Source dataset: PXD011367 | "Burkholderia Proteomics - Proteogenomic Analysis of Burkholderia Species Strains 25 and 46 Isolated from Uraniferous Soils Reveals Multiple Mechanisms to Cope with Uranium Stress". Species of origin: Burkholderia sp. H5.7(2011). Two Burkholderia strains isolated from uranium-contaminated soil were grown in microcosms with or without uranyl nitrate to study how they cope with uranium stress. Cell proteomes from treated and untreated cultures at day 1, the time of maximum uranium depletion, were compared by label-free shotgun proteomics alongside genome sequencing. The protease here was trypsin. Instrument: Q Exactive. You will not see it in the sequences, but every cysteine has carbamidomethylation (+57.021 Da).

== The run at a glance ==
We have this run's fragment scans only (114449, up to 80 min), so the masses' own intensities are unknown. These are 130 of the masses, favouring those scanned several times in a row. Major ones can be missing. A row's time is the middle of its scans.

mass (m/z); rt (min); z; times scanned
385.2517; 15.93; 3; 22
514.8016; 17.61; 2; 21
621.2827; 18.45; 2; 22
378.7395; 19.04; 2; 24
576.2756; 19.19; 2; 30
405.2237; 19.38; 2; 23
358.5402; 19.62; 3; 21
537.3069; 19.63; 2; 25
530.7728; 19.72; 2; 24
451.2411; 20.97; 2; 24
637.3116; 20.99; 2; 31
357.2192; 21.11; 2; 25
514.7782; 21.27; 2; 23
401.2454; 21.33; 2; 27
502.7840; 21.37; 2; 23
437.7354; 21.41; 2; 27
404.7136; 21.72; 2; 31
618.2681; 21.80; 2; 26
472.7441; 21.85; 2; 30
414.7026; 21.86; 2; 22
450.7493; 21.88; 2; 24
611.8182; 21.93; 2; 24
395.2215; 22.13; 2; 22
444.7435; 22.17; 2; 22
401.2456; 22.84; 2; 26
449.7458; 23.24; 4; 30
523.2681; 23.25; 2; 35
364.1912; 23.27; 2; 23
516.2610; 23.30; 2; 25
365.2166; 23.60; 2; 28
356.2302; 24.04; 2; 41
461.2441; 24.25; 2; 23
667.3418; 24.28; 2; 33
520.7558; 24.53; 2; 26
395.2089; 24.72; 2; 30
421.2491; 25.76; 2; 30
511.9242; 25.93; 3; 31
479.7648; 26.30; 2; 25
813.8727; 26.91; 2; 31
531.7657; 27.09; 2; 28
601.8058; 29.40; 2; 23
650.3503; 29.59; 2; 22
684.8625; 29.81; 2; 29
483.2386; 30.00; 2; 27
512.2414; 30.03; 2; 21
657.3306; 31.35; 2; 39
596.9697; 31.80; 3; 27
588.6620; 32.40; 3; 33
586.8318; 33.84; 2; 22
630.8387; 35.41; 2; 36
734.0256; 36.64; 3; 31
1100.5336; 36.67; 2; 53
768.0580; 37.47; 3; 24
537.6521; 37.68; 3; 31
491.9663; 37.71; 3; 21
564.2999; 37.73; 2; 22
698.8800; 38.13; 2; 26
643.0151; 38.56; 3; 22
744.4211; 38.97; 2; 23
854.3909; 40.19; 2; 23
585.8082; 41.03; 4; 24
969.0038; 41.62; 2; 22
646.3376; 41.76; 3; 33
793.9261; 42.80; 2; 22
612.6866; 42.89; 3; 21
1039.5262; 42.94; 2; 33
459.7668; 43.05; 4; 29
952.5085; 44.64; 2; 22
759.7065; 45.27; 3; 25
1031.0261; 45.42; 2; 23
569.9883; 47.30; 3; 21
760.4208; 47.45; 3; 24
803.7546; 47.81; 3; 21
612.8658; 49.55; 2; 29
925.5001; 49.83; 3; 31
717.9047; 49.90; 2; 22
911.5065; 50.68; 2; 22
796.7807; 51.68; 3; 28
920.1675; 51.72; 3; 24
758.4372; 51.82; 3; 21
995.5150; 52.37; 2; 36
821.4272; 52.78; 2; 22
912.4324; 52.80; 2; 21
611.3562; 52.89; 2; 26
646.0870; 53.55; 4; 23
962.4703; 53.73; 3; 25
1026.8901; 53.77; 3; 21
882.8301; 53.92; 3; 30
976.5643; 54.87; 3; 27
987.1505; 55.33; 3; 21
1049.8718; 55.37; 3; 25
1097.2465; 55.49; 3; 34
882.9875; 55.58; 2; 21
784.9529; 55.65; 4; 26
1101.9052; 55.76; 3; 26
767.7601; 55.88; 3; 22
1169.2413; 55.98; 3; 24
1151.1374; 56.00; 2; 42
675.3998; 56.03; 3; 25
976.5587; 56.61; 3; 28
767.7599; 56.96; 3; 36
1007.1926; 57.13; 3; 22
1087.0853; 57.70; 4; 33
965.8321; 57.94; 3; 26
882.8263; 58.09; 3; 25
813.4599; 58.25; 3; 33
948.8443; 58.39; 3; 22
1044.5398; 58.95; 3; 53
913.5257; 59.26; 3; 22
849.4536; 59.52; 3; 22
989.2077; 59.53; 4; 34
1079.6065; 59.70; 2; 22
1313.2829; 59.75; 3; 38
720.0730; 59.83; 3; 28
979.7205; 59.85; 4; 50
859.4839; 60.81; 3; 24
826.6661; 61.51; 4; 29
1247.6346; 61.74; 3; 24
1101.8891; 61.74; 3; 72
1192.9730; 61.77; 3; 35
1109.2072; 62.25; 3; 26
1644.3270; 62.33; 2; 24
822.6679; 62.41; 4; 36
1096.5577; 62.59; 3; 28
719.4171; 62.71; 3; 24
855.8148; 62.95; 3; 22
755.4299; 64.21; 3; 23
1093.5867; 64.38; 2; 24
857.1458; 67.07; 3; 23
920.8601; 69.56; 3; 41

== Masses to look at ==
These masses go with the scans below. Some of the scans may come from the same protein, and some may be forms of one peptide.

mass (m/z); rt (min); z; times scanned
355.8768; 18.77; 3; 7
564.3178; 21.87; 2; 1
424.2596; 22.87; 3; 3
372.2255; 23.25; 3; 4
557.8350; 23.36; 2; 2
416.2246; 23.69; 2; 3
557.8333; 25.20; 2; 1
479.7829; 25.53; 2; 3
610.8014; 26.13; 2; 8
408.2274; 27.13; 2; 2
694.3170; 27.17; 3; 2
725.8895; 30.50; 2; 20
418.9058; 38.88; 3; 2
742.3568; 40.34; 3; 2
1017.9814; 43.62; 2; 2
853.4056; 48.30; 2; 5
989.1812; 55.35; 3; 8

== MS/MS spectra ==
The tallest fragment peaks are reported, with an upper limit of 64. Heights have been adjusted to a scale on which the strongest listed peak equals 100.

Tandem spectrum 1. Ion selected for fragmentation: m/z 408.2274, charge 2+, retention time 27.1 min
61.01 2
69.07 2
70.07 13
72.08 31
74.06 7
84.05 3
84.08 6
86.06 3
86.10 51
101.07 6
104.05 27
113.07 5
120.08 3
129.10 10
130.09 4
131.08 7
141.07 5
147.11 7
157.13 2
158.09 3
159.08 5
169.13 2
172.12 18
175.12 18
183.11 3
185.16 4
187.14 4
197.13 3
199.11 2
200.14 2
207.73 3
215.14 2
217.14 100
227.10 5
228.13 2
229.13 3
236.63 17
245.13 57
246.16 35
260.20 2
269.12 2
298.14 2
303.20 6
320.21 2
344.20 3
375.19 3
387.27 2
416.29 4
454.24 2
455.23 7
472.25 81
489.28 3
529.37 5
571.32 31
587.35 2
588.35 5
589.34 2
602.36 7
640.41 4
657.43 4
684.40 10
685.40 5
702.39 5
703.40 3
Interpretation: MLVPEAR, secure, 99%
Source protein: Aldehyde dehydrogenase family protein (DF015_24985, A0AB74D6G5, Burkholderia ubonensis)
Ion assignments: 217.14 a2; 472.25 y4; 245.13 b2; 86.10 L/I immonium; 246.16 y2; 571.32 y5; 72.08 V immonium; 104.05 M immonium; 175.12 y1; 236.63 y4(2+); 70.07 P immonium; 684.40 y6; 455.23 y4-17; 227.10 PE internal; 197.13 VP internal; 375.19 y3; 229.13 y2-17; 158.09 y1-17; 84.05 E-18 immonium; 344.20 b3; 169.13 VP-28 internal; 199.11 PE-28 internal; 298.14 PEA internal; 454.24 y4-18
Likely interfering peptide: GTQLLGVK, 2+, precursor 408.25. Ions: 147.11 y1; 159.08 b2; 303.20 y3; 416.29 y4; 529.37 y5; 657.43 y6

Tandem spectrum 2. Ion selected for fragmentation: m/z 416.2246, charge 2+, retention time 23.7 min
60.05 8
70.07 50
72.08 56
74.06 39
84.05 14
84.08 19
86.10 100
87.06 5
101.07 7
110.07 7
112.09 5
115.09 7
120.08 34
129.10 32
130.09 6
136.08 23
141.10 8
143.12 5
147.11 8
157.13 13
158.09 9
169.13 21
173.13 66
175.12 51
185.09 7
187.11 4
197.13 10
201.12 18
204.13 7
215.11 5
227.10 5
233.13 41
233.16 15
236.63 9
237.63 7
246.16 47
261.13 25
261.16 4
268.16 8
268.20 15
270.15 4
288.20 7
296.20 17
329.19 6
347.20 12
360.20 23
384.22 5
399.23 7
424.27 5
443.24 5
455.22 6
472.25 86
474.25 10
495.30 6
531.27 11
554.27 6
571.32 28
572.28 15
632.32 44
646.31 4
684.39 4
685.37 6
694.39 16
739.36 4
Against scan 1, this peptide measures about 15.99 Da heavier. The peaks in common include that scan's y1, y2, y4, y4(2+) and y5. Moved by the same mass: scan 1's b2 to 261.13, b3 to 360.20.
Interpretation: M(+15.99)LVPEAR, secure, 98%
Source protein: Aldehyde dehydrogenase family protein (DF015_24985, A0AB74D6G5, Burkholderia ubonensis)
Ion assignments: 86.10 L/I immonium; 472.25 y4; 72.08 V immonium; 175.12 y1; 70.07 P immonium; 246.16 y2; 233.13 a2; 571.32 y5; 261.13 b2; 360.20 b3; 296.20 b3-64; 84.05 E-18 immonium; 197.13 b2-64; 158.09 y1-17; 236.63 y4(2+); 455.22 y4-17; 112.09 R-17 immonium; 227.10 PE internal; 384.22 prec-64(2+)

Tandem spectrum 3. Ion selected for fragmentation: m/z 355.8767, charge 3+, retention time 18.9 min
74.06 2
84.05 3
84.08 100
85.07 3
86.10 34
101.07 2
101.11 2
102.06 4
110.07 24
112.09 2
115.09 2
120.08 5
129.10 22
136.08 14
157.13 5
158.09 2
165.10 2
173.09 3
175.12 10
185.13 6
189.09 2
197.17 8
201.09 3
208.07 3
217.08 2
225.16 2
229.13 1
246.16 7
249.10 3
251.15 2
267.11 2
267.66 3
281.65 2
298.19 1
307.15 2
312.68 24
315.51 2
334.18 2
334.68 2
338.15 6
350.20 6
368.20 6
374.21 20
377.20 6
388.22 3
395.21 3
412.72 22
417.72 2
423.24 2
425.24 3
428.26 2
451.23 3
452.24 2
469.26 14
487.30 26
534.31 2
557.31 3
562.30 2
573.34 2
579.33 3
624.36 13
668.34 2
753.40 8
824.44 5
Interpretation: KIAEHLQAR, secure, 99%
Source protein: Aldehyde dehydrogenase family protein (DF015_24985, A0AB74D6G5, Burkholderia ubonensis)
Ion assignments: 84.08 K-17 immonium; 86.10 L/I immonium; 487.30 y4; 110.07 H immonium; 312.68 y5(2+); 412.72 y7(2+); 374.21 y3; 469.26 y8(2+); 624.36 y5; 175.12 y1; 753.40 y6; 246.16 y2; 185.13 IA internal; 368.20 y6-18(2+); 350.20 prec-17(3+); 338.15 AEH internal; 377.20 y6(2+); 157.13 IA-28 internal; 824.44 y7; 102.06 E immonium; 451.23 IAEH internal; 173.09 AE-28 internal; 84.05 E-18 immonium; 579.33 b5; 425.24 b4-17; 201.09 AE internal; 249.10 EH-18 internal; 562.30 b5-17; 267.11 EH internal; 281.65 b5-17(2+); 158.09 y1-17; 251.15 HL internal; 101.07 Q immonium; 112.09 R-17 immonium; 225.16 b2-17; 101.11 a1; 229.13 y2-17

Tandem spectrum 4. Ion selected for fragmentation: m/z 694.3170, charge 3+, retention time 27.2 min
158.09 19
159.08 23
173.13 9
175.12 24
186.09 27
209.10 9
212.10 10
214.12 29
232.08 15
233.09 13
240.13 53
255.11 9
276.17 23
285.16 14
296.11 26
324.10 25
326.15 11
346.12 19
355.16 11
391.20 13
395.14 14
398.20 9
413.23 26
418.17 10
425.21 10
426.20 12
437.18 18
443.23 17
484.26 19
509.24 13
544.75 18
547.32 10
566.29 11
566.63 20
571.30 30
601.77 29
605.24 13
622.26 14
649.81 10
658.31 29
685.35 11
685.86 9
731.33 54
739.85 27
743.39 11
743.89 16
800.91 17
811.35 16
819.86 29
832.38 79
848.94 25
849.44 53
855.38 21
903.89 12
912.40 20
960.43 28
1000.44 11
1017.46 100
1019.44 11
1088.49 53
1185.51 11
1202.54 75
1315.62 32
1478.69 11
Interpretation: GTVNACYLNAGQTCSAHTR, secure, 99%
Source protein: Aldehyde dehydrogenase family protein (DF015_24985, A0AB74D6G5, Burkholderia ubonensis)
Ion assignments: 1017.46 y9; 832.38 y7; 1202.54 y11; 731.33 y6; 1088.49 y10; 240.13 b3-18; 1315.62 y12; 571.30 y5; 214.12 VN internal; 819.86 y14(2+); 658.31 y12(2+); 601.77 y11(2+); 960.43 y8; 186.09 NA internal; 739.85 y13(2+); 296.11 CY-28 internal; 413.23 y3; 324.10 CY internal; 175.12 y1; 159.08 b2; 276.17 y2; 855.38 y15(2+); 912.40 y16(2+); 158.09 y1-17; 484.26 y4; 346.12 NAC internal; 544.75 y10(2+); 437.18 CYL internal; 443.23 b5; 811.35 y14-17(2+); 232.08 AC internal; 285.16 VNA internal; 395.14 ACY internal; 391.20 YLN internal; 426.20 b5-17; 903.89 y16-17(2+); 1000.44 y9-17; 1185.51 y11-17; 355.16 b4-17; 1478.69 y13; 425.21 b5-18; 649.81 y12-17(2+); 209.10 AH internal

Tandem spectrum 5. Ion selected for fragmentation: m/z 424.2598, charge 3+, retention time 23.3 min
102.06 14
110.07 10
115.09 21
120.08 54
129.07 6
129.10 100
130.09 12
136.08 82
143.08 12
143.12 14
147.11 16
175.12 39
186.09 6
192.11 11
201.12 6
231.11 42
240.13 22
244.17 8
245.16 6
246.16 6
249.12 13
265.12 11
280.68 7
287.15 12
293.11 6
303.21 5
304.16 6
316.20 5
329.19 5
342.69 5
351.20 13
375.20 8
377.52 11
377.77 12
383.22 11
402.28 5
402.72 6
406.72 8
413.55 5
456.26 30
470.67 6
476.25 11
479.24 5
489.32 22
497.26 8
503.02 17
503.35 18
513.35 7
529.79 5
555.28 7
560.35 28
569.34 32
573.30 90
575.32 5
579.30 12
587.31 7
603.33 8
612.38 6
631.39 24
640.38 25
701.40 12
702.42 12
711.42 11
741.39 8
Interpretation: RVAELAAASVKR, secure, 99%
Source protein: Aldehyde dehydrogenase family protein (DF015_24985, A0AB74D6G5, Burkholderia ubonensis)
Ion assignments: 175.12 y1; 569.34 b5; 456.26 b4; 560.35 y5; 640.38 b6; 631.39 y6; 489.32 y4; 102.06 E immonium; 711.42 b7; 383.22 b8-17(2+); 280.68 y5(2+); 245.16 y4(2+); 612.38 a6; 303.21 y2; 402.28 y3; 316.20 y6(2+)
Likely interfering peptide: EFYEKPTAER, 3+, precursor 423.88. Ions: 304.16 y2; 375.20 y3; 476.25 y4; 573.30 y5; 701.40 y6

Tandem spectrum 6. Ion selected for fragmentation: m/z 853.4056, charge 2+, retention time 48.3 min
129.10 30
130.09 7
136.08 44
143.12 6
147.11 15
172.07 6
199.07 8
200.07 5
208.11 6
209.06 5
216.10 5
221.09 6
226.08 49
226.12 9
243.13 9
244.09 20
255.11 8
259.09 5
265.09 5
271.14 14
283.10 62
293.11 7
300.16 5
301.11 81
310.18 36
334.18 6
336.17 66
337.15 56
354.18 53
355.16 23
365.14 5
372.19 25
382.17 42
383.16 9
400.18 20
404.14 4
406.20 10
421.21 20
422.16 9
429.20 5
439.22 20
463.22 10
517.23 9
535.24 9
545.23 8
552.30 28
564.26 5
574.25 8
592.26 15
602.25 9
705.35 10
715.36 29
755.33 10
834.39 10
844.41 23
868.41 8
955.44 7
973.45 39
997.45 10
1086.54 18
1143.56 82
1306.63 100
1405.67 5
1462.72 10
Interpretation: ENGVYGLEEYLEYK, secure, 99%
Source protein: Aldehyde dehydrogenase family protein (DF015_24985, A0AB74D6G5, Burkholderia ubonensis)
Ion assignments: 1306.63 y10; 1143.56 y9; 301.11 b3; 283.10 b3-18; 226.08 b2-18; 136.08 Y immonium; 382.17 b4-18; 973.45 y7; 310.18 y2; 129.10 y1-18; 715.36 y5; 552.30 y4; 372.19 a4; 844.41 y6; 439.22 y3; 400.18 b4; 421.21 y3-18; 244.09 b2; 1086.54 y8; 147.11 y1; 271.14 NGV internal; 463.22 YGLE internal; 406.20 EYL internal; 1462.72 y12; 422.16 EEY internal; 602.25 b6-18; 383.16 b4-17; 243.13 LE internal; 545.23 b5-18; 293.11 EY internal; 130.09 y1-17; 955.44 y7-18; 221.09 YG internal; 334.18 YGL internal; 172.07 NG internal; 216.10 a2; 300.16 GLE internal; 429.20 GLEE internal; 259.09 EE internal; 404.14 EEY-18 internal

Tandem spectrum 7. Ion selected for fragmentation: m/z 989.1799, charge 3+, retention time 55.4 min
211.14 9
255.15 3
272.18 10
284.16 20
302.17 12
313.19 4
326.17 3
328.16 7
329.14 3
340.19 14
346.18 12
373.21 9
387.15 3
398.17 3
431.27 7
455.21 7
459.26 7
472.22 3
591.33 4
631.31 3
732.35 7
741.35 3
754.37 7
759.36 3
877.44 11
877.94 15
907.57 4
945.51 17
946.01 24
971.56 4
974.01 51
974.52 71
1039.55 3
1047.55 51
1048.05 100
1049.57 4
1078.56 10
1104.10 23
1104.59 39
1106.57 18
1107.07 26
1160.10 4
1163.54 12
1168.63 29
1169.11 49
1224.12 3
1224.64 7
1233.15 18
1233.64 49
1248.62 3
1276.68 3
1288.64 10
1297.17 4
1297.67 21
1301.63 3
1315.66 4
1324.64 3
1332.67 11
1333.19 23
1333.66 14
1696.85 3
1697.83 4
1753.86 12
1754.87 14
Interpretation: STIAQEEIFGPVLSIITYRDEEEAVR, probable, 90%
Source protein: Aldehyde dehydrogenase family protein (DF015_24985, A0AB74D6G5, Burkholderia ubonensis)
Ion assignments: 1048.05 y18(2+) isotope; 974.52 y17(2+) isotope; 974.01 y17(2+); 1047.55 y18(2+); 1104.59 y19(2+) isotope; 1168.63 y20(2+); 946.01 y16(2+) isotope; 1104.10 y19(2+); 284.16 b3-18; 1233.15 y21(2+); 945.51 y16(2+); 302.17 b3; 1332.67 y23(2+); 1288.64 y22-17(2+); 373.21 b4; 1224.64 y21-17(2+); 732.35 y6; 1160.10 y20-17(2+); 1297.17 y22(2+); 313.19 IAQ internal; 387.15 QEE internal; 1224.12 y21-18(2+); 759.36 b7; 741.35 b7-18

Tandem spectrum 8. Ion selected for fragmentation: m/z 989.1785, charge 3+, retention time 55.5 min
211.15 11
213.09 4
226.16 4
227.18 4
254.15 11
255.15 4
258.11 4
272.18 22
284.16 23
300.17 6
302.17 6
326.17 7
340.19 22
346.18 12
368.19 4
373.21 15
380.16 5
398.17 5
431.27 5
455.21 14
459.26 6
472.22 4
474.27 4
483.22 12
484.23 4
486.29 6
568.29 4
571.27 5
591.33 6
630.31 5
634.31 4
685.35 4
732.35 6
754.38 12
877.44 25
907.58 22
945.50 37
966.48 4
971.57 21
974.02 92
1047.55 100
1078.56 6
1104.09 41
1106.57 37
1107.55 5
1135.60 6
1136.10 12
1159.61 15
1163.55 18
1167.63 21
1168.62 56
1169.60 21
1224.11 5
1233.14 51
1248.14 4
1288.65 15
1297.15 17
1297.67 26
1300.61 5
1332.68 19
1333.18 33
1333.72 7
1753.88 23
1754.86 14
Same precursor as scan 7 and at about the same time. Shared peaks include that scan's y16(2+), y17(2+), y18(2+), y19(2+), y20(2+), y21(2+), y22(2+) and y23(2+).
Interpretation: STIAQEEIFGPVLSIITYRDEEEAVR, probable, 90%
Source protein: Aldehyde dehydrogenase family protein (DF015_24985, A0AB74D6G5, Burkholderia ubonensis)
Ion assignments: 1047.55 y18(2+); 974.02 y17(2+); 1168.62 y20(2+); 1233.14 y21(2+); 1104.09 y19(2+); 945.50 y16(2+); 1333.18 y23(2+) isotope; 284.16 b3-18; 1332.68 y23(2+); 1297.15 y22(2+); 1159.61 y20-18(2+); 1288.65 y22-17(2+); 373.21 b4; 254.15 GPV internal; 302.17 b3; 732.35 y6; 630.31 b6; 258.11 QE internal; 227.18 II internal; 474.27 y4

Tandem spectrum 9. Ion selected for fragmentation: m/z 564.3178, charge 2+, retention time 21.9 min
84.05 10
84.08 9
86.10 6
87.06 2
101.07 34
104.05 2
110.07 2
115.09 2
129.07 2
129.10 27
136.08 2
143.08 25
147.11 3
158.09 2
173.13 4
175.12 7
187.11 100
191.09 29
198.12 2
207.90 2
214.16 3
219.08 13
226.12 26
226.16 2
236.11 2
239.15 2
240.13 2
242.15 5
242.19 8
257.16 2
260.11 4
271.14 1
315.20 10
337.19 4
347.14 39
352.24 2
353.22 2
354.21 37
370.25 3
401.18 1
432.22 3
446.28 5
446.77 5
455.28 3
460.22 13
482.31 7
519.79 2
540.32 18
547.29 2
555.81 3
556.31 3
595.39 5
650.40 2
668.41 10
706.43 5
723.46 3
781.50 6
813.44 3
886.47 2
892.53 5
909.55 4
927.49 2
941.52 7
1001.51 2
Interpretation: not identified

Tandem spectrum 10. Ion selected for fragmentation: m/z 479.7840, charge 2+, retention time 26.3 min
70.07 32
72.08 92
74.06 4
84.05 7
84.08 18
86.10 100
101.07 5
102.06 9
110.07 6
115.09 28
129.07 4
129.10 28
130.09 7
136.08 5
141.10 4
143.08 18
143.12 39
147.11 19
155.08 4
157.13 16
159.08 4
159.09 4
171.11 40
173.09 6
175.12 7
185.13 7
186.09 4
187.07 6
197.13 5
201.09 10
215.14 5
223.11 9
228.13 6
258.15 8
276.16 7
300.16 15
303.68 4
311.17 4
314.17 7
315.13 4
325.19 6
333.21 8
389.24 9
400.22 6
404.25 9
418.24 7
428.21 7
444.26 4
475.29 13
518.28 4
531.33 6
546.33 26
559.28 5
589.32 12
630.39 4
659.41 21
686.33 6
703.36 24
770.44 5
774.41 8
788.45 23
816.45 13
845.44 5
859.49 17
Interpretation: VAELAAASVK, secure, 99%
Source protein: Aldehyde dehydrogenase family protein (DF015_24985, A0AB74D6G5, Burkholderia ubonensis)
Ion assignments: 86.10 L/I immonium; 72.08 V immonium; 171.11 b2; 143.12 a2; 129.10 y1-18; 546.33 y6; 788.45 y8; 659.41 y7; 147.11 y1; 84.08 K-17 immonium; 859.49 y9; 157.13 LA-28 internal; 300.16 b3; 475.29 y5; 201.09 AE internal; 102.06 E immonium; 404.25 y4; 258.15 ASV internal; 333.21 y3; 314.17 AEL internal; 130.09 y1-17; 84.05 E-18 immonium; 185.13 LA internal; 173.09 AE-28 internal; 770.44 y8-18; 159.08 AS internal
Likely interfering peptide: AALNAELEK, 2+, precursor 479.77. Ions: 143.08 b2; 276.16 y2; 389.24 y3; 518.28 y4; 589.32 y5; 703.36 y6; 816.45 y7

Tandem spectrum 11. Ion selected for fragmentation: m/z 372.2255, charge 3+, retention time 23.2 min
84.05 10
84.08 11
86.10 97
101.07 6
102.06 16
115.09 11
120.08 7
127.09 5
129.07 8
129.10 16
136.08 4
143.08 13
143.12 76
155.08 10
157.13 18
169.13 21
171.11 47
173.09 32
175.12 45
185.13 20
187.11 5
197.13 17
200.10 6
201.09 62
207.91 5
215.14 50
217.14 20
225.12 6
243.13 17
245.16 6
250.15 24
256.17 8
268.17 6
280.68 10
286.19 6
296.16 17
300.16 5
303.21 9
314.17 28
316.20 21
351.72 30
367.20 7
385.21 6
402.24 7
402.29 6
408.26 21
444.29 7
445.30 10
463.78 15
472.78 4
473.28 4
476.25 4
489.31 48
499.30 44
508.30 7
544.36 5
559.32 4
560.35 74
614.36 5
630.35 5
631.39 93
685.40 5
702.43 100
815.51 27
Relative to scan 10, the neutral mass is about 156.10 Da heavier. Shared peaks include scan 10's b2 and b3. Moved by the same mass: scan 10's y1 to 303.21 (y2 here), y3 to 489.31 (y4 here), y4 to 560.35 (y5 here), y5 to 631.39 (y6 here), y6 to 702.43 (y7 here).
Interpretation: VAELAAASVKR, secure, 99%
Source protein: Aldehyde dehydrogenase family protein (DF015_24985, A0AB74D6G5, Burkholderia ubonensis)
Ion assignments: 702.43 y7; 86.10 L/I immonium; 631.39 y6; 143.12 a2; 560.35 y5; 201.09 AE internal; 215.14 EL-28 internal; 489.31 y4; 171.11 b2; 175.12 y1; 499.30 y10-18(2+); 173.09 AE-28 internal; 351.72 y7(2+); 314.17 AEL internal; 815.51 y8; 316.20 y6(2+); 408.26 y8(2+); 185.13 LA internal; 157.13 LA-28 internal; 243.13 EL internal; 296.16 AEL-18 internal; 102.06 E immonium; 463.78 y9-18(2+); 143.08 AA internal; 84.08 K-17 immonium; 115.09 AA-28 internal; 84.05 E-18 immonium; 280.68 y5(2+); 303.21 y2; 256.17 LAA internal; 508.30 y10(2+); 225.12 EL-18 internal; 385.21 AELA internal; 245.16 y4(2+); 286.19 y2-17; 402.29 y3; 187.11 SV internal; 614.36 y6-17; 300.16 b3; 685.40 y7-17; 473.28 y9(2+) isotope; 472.78 y9(2+)

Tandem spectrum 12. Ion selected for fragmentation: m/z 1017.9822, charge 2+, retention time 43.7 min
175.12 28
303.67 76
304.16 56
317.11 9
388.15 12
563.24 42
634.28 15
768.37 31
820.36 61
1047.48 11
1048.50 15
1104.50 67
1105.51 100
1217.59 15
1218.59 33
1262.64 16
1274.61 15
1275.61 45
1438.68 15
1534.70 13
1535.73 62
Interpretation: IANDSPYGLGGAVWAGSDER, secure, 99%
Source protein: Aldehyde dehydrogenase family protein (DF015_24985, A0AB74D6G5, Burkholderia ubonensis)
Ion assignments: 1104.50 y11; 820.36 y7; 304.16 y2; 563.24 y5; 175.12 y1; 634.28 y6; 1217.59 y12; 1274.61 y13; 1534.70 y15; 1047.48 y10

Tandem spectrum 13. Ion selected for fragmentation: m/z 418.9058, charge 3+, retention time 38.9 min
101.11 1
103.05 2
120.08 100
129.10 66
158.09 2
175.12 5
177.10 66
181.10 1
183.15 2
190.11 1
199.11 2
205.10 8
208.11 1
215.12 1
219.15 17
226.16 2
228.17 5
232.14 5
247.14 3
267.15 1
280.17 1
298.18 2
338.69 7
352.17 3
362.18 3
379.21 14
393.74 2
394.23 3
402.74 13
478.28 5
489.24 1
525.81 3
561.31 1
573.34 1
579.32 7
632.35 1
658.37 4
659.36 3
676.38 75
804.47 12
Interpretation: GFFVKPTVFGR, secure, 99%
Source protein: Aldehyde dehydrogenase family protein (DF015_24985, A0AB74D6G5, Burkholderia ubonensis)
Ion assignments: 120.08 F immonium; 676.38 b6; 177.10 a2; 219.15 FV-28 internal; 379.21 y3; 402.74 y7(2+); 804.47 y7; 205.10 b2; 579.32 b5; 338.69 b6(2+); 175.12 y1; 232.14 y2; 228.17 VK internal; 478.28 y4; 658.37 b6-18; 247.14 FV internal; 659.36 b6-17; 525.81 y9(2+); 394.23 y7-17(2+); 352.17 b3; 362.18 y3-17; 199.11 PT internal; 393.74 y7-18(2+); 226.16 KP internal; 158.09 y1-17; 298.18 PTV internal; 215.12 y2-17; 190.11 y3(2+); 280.17 PTV-18 internal; 561.31 b5-18; 181.10 PT-18 internal; 101.11 K immonium

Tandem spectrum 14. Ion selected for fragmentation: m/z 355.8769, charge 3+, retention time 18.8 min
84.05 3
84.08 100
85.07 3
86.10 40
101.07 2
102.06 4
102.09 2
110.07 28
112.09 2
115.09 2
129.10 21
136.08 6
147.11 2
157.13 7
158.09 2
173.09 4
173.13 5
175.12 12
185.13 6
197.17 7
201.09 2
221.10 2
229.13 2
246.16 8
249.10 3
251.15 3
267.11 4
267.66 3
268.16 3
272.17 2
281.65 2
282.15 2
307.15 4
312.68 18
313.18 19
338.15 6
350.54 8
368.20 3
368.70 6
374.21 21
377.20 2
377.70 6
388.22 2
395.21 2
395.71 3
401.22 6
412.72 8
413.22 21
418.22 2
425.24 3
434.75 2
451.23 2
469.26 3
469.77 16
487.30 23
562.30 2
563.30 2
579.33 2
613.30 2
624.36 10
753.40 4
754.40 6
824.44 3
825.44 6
Same precursor as scan 3 and at about the same time. The peaks in common include that scan's y4, y5, y5(2+), y6, y6(2+), y7, y7(2+) and y8(2+).
Interpretation: KIAEHLQAR, secure, 99%
Source protein: Aldehyde dehydrogenase family protein (DF015_24985, A0AB74D6G5, Burkholderia ubonensis)
Ion assignments: 84.08 K-17 immonium; 86.10 L/I immonium; 110.07 H immonium; 487.30 y4; 374.21 y3; 313.18 LQA internal; 312.68 y5(2+); 175.12 y1; 624.36 y5; 412.72 y7(2+); 246.16 y2; 338.15 AEH internal; 102.06 E immonium; 753.40 y6; 469.26 y8(2+); 824.44 y7; 425.24 b4-17; 84.05 E-18 immonium; 368.20 y6-18(2+); 158.09 y1-17; 377.20 y6(2+); 451.23 IAEH internal; 579.33 b5; 112.09 R-17 immonium; 562.30 b5-17; 281.65 b5-17(2+); 229.13 y2-17; 101.07 Q immonium

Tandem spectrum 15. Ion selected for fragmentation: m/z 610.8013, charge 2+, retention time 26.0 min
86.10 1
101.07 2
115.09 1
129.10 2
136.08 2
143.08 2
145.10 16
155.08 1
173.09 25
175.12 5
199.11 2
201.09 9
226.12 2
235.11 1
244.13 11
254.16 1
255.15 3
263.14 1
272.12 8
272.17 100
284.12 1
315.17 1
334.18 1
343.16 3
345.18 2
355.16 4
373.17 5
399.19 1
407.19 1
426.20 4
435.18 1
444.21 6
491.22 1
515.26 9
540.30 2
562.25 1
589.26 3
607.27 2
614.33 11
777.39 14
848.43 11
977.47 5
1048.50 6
Interpretation: TAAEAYVAGDPR, secure, 99%
Source protein: Aldehyde dehydrogenase family protein (DF015_24985, A0AB74D6G5, Burkholderia ubonensis)
Ion assignments: 272.17 y2; 173.09 b2; 145.10 a2; 244.13 b3; 848.43 y8; 614.33 y6; 515.26 y5; 201.09 AE internal; 272.12 AAE internal; 444.21 b5; 1048.50 y10; 977.47 y9; 175.12 y1; 373.17 b4; 355.16 b4-18; 426.20 b5-18; 255.15 y2-17; 343.16 AAEA internal; 589.26 b6-18; 136.08 Y immonium; 226.12 b3-18; 143.08 AA internal; 345.18 a4; 607.27 b6; 155.08 b2-18; 254.16 y2-18; 334.18 AYV internal; 235.11 AY internal; 115.09 AA-28 internal; 263.14 YV internal

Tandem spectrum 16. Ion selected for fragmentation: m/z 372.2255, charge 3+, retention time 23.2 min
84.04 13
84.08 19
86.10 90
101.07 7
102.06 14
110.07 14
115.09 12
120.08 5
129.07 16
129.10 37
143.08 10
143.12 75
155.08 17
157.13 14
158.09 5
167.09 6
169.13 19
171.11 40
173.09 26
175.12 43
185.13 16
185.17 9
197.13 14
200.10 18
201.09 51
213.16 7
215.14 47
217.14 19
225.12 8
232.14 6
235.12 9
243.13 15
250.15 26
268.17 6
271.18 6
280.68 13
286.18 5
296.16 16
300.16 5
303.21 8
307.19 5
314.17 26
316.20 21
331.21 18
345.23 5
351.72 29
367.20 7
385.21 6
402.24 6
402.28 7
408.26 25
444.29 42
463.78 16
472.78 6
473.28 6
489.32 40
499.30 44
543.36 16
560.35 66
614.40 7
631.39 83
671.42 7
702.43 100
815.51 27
Same precursor as scan 11 and at about the same time. Shared peaks include that scan's y5(2+), y6, y6(2+), y7, y7(2+), y8, y8(2+) and y9(2+).
Interpretation: VAELAAASVKR, secure, 99%
Source protein: Aldehyde dehydrogenase family protein (DF015_24985, A0AB74D6G5, Burkholderia ubonensis)
Ion assignments: 702.43 y7; 86.10 L/I immonium; 631.39 y6; 143.12 a2; 560.35 y5; 201.09 AE internal; 215.14 EL-28 internal; 499.30 y10-18(2+); 175.12 y1; 171.11 b2; 489.32 y4; 351.72 y7(2+); 815.51 y8; 314.17 AEL internal; 173.09 AE-28 internal; 408.26 y8(2+); 316.20 y6(2+); 84.08 K-17 immonium; 185.13 LA internal; 463.78 y9-18(2+); 296.16 AEL-18 internal; 243.13 EL internal; 157.13 LA-28 internal; 102.06 E immonium; 280.68 y5(2+); 84.04 E-18 immonium; 115.09 AA-28 internal; 143.08 AA internal; 225.12 EL-18 internal; 303.21 y2; 402.28 y3; 385.21 AELA internal; 473.28 y9(2+) isotope; 472.78 y9(2+); 307.19 y6-18(2+); 158.09 y1-17; 286.18 y2-17; 300.16 b3

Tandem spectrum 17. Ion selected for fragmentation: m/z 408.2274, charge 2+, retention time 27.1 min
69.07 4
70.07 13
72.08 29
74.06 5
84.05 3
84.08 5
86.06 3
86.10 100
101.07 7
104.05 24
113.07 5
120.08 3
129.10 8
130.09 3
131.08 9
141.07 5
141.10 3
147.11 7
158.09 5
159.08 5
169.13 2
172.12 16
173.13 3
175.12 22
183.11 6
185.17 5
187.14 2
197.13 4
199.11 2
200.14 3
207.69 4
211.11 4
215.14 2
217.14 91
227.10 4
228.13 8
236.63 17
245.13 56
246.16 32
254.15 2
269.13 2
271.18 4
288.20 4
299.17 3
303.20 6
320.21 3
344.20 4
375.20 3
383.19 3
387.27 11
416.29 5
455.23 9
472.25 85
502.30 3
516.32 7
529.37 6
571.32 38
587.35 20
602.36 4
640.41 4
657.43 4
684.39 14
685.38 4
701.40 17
Same precursor as scan 1 and at about the same time. Recurring here: that scan's b2, b3, y1, y2, y3, y4, y4(2+) and y5.
Interpretation: MLVPEAR, secure, 99%
Source protein: Aldehyde dehydrogenase family protein (DF015_24985, A0AB74D6G5, Burkholderia ubonensis)
Ion assignments: 86.10 L/I immonium; 217.14 a2; 472.25 y4; 245.13 b2; 571.32 y5; 246.16 y2; 72.08 V immonium; 104.05 M immonium; 175.12 y1; 236.63 y4(2+); 70.07 P immonium; 455.23 y4-17; 158.09 y1-17; 227.10 PE internal; 344.20 b3; 197.13 VP internal; 375.20 y3; 84.05 E-18 immonium; 169.13 VP-28 internal; 199.11 PE-28 internal
Likely interfering peptide: GTQLLGVK, 2+, precursor 408.25. Ions: 147.11 y1; 159.08 b2; 303.20 y3; 416.29 y4; 529.37 y5; 657.43 y6

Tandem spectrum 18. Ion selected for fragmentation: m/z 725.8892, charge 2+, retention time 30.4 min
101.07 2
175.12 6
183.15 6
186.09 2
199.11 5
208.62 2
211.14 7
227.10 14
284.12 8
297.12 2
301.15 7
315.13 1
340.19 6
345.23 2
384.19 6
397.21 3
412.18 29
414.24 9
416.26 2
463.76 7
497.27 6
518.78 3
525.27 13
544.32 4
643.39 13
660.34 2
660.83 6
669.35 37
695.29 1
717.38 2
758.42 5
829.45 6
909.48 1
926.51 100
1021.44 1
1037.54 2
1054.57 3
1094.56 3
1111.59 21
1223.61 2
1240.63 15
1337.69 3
Interpretation: IPEGQPAD(+14.02)AQAAIR, uncertain, 45% / IPEGQPADAQAAIR(+14.02), outside chance, 10%
The fragments leave the site open.
Source protein: Aldehyde dehydrogenase family protein (DF015_24985, A0AB74D6G5, Burkholderia ubonensis), if the peptide is right
Ion assignments (top candidate): 926.51 y9; 669.35 y13(2+); 412.18 PEGQ internal; 1111.59 y11; 1240.63 y12; 227.10 PE internal; 525.27 b5; 284.12 PEG internal; 211.14 b2; 463.76 y9(2+); 183.15 a2; 497.27 a5; 175.12 y1; 829.45 y8; 340.19 b3; 660.83 y13-17(2+); 758.42 y7; 199.11 PE-28 internal; 1054.57 y10; 1337.69 y13; 397.21 b4; 518.78 y10-18(2+); 1094.56 y11-17; 186.09 GQ internal; 717.38 prec-17(2+); 660.34 y13-18(2+); 297.12 EGQ-18 internal; 101.07 Q immonium; 1037.54 y10-17; 1223.61 y12-17; 909.48 y9-17; 315.13 EGQ internal

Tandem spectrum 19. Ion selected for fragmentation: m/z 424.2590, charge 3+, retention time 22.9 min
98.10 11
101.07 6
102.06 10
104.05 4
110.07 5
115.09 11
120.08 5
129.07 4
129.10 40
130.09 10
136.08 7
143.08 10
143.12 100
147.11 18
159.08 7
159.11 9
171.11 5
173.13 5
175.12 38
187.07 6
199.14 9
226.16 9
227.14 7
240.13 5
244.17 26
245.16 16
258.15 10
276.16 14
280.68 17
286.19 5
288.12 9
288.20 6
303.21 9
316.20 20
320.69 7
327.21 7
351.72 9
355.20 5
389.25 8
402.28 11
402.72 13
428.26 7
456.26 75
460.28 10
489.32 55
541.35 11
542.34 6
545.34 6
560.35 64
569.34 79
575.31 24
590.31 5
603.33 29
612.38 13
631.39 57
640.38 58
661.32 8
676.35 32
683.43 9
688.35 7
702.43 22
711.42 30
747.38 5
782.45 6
The same precursor as scan 5 and at about the same time. Recurring here: that scan's y2, y3, y4, y4(2+), y5, y5(2+), y6 and y6(2+).
Interpretation: RVAELAAASVKR, secure, 99%
Source protein: Aldehyde dehydrogenase family protein (DF015_24985, A0AB74D6G5, Burkholderia ubonensis)
Ion assignments: 143.12 VA-28 internal; 569.34 b5; 456.26 b4; 560.35 y5; 640.38 b6; 631.39 y6; 489.32 y4; 175.12 y1; 711.42 b7; 702.43 y7; 316.20 y6(2+); 280.68 y5(2+); 245.16 y4(2+); 612.38 a6; 402.28 y3; 115.09 AA-28 internal; 541.35 a5; 258.15 ASV internal; 102.06 E immonium; 143.08 AA internal; 303.21 y2; 683.43 a7; 351.72 y7(2+); 320.69 b6(2+); 159.08 AS internal; 327.21 b3; 428.26 a4; 542.34 y5-18; 782.45 b8; 240.13 ASV-18 internal; 120.08 b2-17(2+); 286.19 y2-17; 171.11 VA internal

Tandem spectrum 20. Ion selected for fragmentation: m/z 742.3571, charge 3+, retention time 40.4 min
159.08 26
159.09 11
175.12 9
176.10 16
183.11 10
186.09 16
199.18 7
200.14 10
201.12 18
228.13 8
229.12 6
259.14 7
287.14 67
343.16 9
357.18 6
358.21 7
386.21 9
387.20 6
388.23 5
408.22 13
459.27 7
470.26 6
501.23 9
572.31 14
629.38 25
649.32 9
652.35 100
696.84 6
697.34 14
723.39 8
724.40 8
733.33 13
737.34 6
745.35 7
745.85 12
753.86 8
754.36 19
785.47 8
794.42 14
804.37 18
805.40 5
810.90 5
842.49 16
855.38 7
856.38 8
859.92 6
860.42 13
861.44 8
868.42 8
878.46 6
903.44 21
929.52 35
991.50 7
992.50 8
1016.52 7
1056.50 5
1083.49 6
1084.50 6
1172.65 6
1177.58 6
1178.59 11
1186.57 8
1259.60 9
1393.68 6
Interpretation: none found

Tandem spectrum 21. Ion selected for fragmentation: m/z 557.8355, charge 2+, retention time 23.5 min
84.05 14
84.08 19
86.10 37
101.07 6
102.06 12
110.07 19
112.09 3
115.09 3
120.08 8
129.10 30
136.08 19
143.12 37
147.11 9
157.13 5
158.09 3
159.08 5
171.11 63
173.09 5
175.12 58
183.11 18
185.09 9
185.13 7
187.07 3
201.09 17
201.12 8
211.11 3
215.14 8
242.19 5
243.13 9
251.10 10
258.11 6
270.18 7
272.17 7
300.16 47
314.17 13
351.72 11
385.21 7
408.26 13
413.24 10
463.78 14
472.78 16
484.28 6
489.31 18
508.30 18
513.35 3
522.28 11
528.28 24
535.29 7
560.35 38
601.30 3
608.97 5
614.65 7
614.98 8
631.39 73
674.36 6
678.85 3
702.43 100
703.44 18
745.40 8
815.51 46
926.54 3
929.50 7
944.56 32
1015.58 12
The same neutral mass as scan 11, in a different charge state and at about the same time. Shared peaks include scan 11's y5, y6, y7, y7(2+), y8, y8(2+), y9(2+) and y10(2+).
Interpretation: VAELAAASVKR, secure, 99%
Source protein: Aldehyde dehydrogenase family protein (DF015_24985, A0AB74D6G5, Burkholderia ubonensis)
Ion assignments: 702.43 y7; 631.39 y6; 171.11 b2; 175.12 y1; 300.16 b3; 815.51 y8; 560.35 y5; 143.12 a2; 86.10 L/I immonium; 944.56 y9; 84.08 K-17 immonium; 508.30 y10(2+); 489.31 y4; 201.09 AE internal; 472.78 y9(2+); 463.78 y9-18(2+); 84.05 E-18 immonium; 408.26 y8(2+); 314.17 AEL internal; 102.06 E immonium; 351.72 y7(2+); 413.24 b4; 243.13 EL internal; 215.14 EL-28 internal; 385.21 AELA internal; 272.17 y5-17(2+); 185.13 LA internal; 484.28 b5; 157.13 LA-28 internal; 173.09 AE-28 internal; 159.08 AS internal; 926.54 y9-18; 112.09 R-17 immonium; 158.09 y1-17

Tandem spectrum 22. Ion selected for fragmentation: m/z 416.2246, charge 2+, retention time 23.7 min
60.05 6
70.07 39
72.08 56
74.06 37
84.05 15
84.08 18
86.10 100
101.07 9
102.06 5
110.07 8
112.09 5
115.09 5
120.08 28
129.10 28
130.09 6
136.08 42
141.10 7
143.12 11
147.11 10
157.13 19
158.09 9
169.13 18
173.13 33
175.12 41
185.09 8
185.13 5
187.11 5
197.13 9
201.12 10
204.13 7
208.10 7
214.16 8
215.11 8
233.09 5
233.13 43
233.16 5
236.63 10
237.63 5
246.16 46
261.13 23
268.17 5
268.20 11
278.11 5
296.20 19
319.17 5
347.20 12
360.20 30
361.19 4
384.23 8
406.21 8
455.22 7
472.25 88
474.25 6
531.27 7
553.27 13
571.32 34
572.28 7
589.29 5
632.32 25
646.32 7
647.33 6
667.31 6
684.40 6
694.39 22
Same precursor as scan 2 and at about the same time. Shared peaks include that scan's b2, b3, y1, y2, y4, y4(2+) and y5.
Interpretation: M(+15.99)LVPEAR, secure, 98%
Source protein: Aldehyde dehydrogenase family protein (DF015_24985, A0AB74D6G5, Burkholderia ubonensis)
Ion assignments: 86.10 L/I immonium; 472.25 y4; 72.08 V immonium; 246.16 y2; 233.13 a2; 175.12 y1; 70.07 P immonium; 571.32 y5; 360.20 b3; 261.13 b2; 296.20 b3-64; 84.05 E-18 immonium; 236.63 y4(2+); 197.13 b2-64; 158.09 y1-17; 384.23 prec-64(2+); 455.22 y4-17; 684.40 y6; 102.06 E immonium; 112.09 R-17 immonium

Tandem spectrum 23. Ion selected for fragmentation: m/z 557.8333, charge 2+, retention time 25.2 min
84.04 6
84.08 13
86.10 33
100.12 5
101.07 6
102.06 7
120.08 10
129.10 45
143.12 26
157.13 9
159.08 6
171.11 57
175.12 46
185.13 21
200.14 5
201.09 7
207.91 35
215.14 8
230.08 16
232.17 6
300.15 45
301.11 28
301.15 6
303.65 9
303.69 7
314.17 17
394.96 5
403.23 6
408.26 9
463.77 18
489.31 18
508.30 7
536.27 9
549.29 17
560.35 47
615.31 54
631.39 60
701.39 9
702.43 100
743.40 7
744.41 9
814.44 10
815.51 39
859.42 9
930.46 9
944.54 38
Same neutral mass as scan 11, in a different charge state, but 2 min later. Shared peaks include that scan's y1, y4, y5, y6, y7, y8, y8(2+) and y10(2+).
Interpretation: VAELAAASVKR, secure, 99%
Source protein: Aldehyde dehydrogenase family protein (DF015_24985, A0AB74D6G5, Burkholderia ubonensis)
Ion assignments: 702.43 y7; 631.39 y6; 171.11 b2; 560.35 y5; 175.12 y1; 300.15 b3; 815.51 y8; 944.54 y9; 86.10 L/I immonium; 143.12 a2; 185.13 LA internal; 463.77 y9-18(2+); 489.31 y4; 314.17 AEL internal; 84.08 K-17 immonium; 157.13 LA-28 internal; 408.26 y8(2+); 201.09 AE internal; 102.06 E immonium; 508.30 y10(2+); 159.08 AS internal; 301.15 AAAS internal; 84.04 E-18 immonium

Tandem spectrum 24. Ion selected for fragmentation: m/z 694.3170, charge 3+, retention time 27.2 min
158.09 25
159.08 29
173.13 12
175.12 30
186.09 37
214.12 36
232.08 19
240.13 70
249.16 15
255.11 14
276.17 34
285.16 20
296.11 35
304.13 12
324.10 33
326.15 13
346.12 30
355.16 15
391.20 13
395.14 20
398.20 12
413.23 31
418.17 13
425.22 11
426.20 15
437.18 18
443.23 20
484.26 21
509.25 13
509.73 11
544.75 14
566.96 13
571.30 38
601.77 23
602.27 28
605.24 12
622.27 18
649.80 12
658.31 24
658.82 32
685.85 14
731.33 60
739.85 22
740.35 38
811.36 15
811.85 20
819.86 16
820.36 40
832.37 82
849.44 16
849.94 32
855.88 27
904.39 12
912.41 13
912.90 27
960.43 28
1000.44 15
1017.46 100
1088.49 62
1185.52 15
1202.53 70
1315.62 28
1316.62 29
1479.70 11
Same precursor as scan 4 and at about the same time. Shared peaks include scan 4's y10(2+), y11, y11(2+), y12, y12(2+), y13(2+), y14(2+) and y16(2+).
Interpretation: GTVNACYLNAGQTCSAHTR, secure, 99%
Source protein: Aldehyde dehydrogenase family protein (DF015_24985, A0AB74D6G5, Burkholderia ubonensis)
Ion assignments: 1017.46 y9; 832.37 y7; 240.13 b3-18; 1202.53 y11; 1088.49 y10; 731.33 y6; 740.35 y13(2+) isotope; 571.30 y5; 186.09 NA internal; 214.12 VN internal; 296.11 CY-28 internal; 276.17 y2; 324.10 CY internal; 658.82 y12(2+) isotope; 413.23 y3; 175.12 y1; 346.12 NAC internal; 159.08 b2; 1316.62 y12 isotope; 1315.62 y12; 960.43 y8; 602.27 y11(2+) isotope; 158.09 y1-17; 658.31 y12(2+); 601.77 y11(2+); 739.85 y13(2+); 484.26 y4; 285.16 VNA internal; 395.14 ACY internal; 443.23 b5; 232.08 AC internal; 437.18 CYL internal; 819.86 y14(2+); 426.20 b5-17; 1000.44 y9-17; 1185.52 y11-17; 355.16 b4-17; 544.75 y10(2+); 391.20 YLN internal; 912.41 y16(2+); 649.80 y12-17(2+); 425.22 b5-18

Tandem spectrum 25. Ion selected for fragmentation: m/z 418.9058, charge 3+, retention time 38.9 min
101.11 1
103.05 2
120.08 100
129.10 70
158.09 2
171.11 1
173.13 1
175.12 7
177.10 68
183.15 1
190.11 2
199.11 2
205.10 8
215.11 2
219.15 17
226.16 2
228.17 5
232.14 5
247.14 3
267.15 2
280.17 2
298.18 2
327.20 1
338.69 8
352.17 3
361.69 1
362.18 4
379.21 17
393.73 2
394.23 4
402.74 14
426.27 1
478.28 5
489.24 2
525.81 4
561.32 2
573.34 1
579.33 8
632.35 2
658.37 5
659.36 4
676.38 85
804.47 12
Same precursor as scan 13 and at about the same time. The peaks in common include that scan's y1, y2, y3, y3(2+), y4, y7, y7(2+) and y9(2+).
Interpretation: GFFVKPTVFGR, secure, 99%
Source protein: Aldehyde dehydrogenase family protein (DF015_24985, A0AB74D6G5, Burkholderia ubonensis)
Ion assignments: 120.08 F immonium; 676.38 b6; 177.10 a2; 219.15 FV-28 internal; 379.21 y3; 402.74 y7(2+); 804.47 y7; 579.33 b5; 205.10 b2; 338.69 b6(2+); 175.12 y1; 478.28 y4; 228.17 VK internal; 658.37 b6-18; 232.14 y2; 525.81 y9(2+); 394.23 y7-17(2+); 362.18 y3-17; 659.36 b6-17; 352.17 b3; 247.14 FV internal; 393.73 y7-18(2+); 199.11 PT internal; 158.09 y1-17; 298.18 PTV internal; 215.11 y2-17; 280.17 PTV-18 internal; 190.11 y3(2+); 226.16 KP internal; 561.32 b5-18; 171.11 PT-28 internal; 101.11 K immonium; 327.20 KPT internal; 426.27 VKPT internal

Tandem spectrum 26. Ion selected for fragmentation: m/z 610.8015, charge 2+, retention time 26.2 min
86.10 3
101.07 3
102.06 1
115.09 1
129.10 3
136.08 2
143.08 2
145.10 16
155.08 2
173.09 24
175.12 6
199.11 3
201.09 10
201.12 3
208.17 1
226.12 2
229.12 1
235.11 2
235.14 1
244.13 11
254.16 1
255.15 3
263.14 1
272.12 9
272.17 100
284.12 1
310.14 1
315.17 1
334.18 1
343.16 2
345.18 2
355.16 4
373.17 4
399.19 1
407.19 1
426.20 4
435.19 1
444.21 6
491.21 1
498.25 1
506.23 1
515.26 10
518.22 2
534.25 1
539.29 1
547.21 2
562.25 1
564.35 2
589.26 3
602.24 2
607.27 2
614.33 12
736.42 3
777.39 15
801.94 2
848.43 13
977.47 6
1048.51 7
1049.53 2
The same precursor as scan 15 and at about the same time. The peaks in common include that scan's b6, y1, y2, y5, y6, y8, y9 and y10.
Interpretation: TAAEAYVAGDPR, secure, 99%
Source protein: Aldehyde dehydrogenase family protein (DF015_24985, A0AB74D6G5, Burkholderia ubonensis)
Ion assignments: 272.17 y2; 173.09 b2; 145.10 a2; 848.43 y8; 614.33 y6; 244.13 b3; 515.26 y5; 201.09 AE internal; 272.12 AAE internal; 1048.51 y10; 444.21 b5; 175.12 y1; 977.47 y9; 373.17 b4; 426.20 b5-18; 355.16 b4-18; 589.26 b6-18; 255.15 y2-17; 343.16 AAEA internal; 607.27 b6; 226.12 b3-18; 136.08 Y immonium; 143.08 AA internal; 235.11 AY internal; 345.18 a4; 155.08 b2-18; 254.16 y2-18; 334.18 AYV internal; 115.09 AA-28 internal; 235.14 YV-28 internal; 435.19 AEAY internal; 263.14 YV internal; 102.06 E immonium

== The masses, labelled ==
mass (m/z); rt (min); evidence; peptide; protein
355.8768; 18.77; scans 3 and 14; KIAEHLQAR; Aldehyde dehydrogenase family protein (A0AB74D6G5)
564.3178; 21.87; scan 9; unlabelled; -
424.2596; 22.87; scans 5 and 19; RVAELAAASVKR; Aldehyde dehydrogenase family protein (A0AB74D6G5)
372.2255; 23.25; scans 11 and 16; VAELAAASVKR; Aldehyde dehydrogenase family protein (A0AB74D6G5)
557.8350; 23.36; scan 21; VAELAAASVKR; Aldehyde dehydrogenase family protein (A0AB74D6G5)
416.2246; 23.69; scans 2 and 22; M(+15.99)LVPEAR; Aldehyde dehydrogenase family protein (A0AB74D6G5)
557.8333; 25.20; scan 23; VAELAAASVKR; Aldehyde dehydrogenase family protein (A0AB74D6G5)
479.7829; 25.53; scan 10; VAELAAASVK; Aldehyde dehydrogenase family protein (A0AB74D6G5)
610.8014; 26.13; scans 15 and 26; TAAEAYVAGDPR; Aldehyde dehydrogenase family protein (A0AB74D6G5)
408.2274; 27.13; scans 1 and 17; MLVPEAR; Aldehyde dehydrogenase family protein (A0AB74D6G5)
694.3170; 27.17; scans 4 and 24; GTVNACYLNAGQTCSAHTR; Aldehyde dehydrogenase family protein (A0AB74D6G5)
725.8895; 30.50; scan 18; IPEGQPAD(+14.02)AQAAIR (only a guess); Aldehyde dehydrogenase family protein (A0AB74D6G5), if the peptide is right
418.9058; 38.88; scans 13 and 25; GFFVKPTVFGR; Aldehyde dehydrogenase family protein (A0AB74D6G5)
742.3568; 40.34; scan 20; unlabelled; -
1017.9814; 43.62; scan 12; IANDSPYGLGGAVWAGSDER; Aldehyde dehydrogenase family protein (A0AB74D6G5)
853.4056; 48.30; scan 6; ENGVYGLEEYLEYK; Aldehyde dehydrogenase family protein (A0AB74D6G5)
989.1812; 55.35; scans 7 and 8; STIAQEEIFGPVLSIITYRDEEEAVR; Aldehyde dehydrogenase family protein (A0AB74D6G5)

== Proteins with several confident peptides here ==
- Scans 1, 2, 3, 4, 5, 6, 7, 8, 10, 11, 12, 13, 14, 15, 16, 17, 19, 21, 22, 23, 24, 25 and 26: 11 peptides of Aldehyde dehydrogenase family protein (DF015_24985, A0AB74D6G5, Burkholderia ubonensis). These scans cover residues 72-80, 230-241, 266-291, 301-312, 358-368, 373-418 and 455-468 of its 478 residues. Scan 18 may belong here too.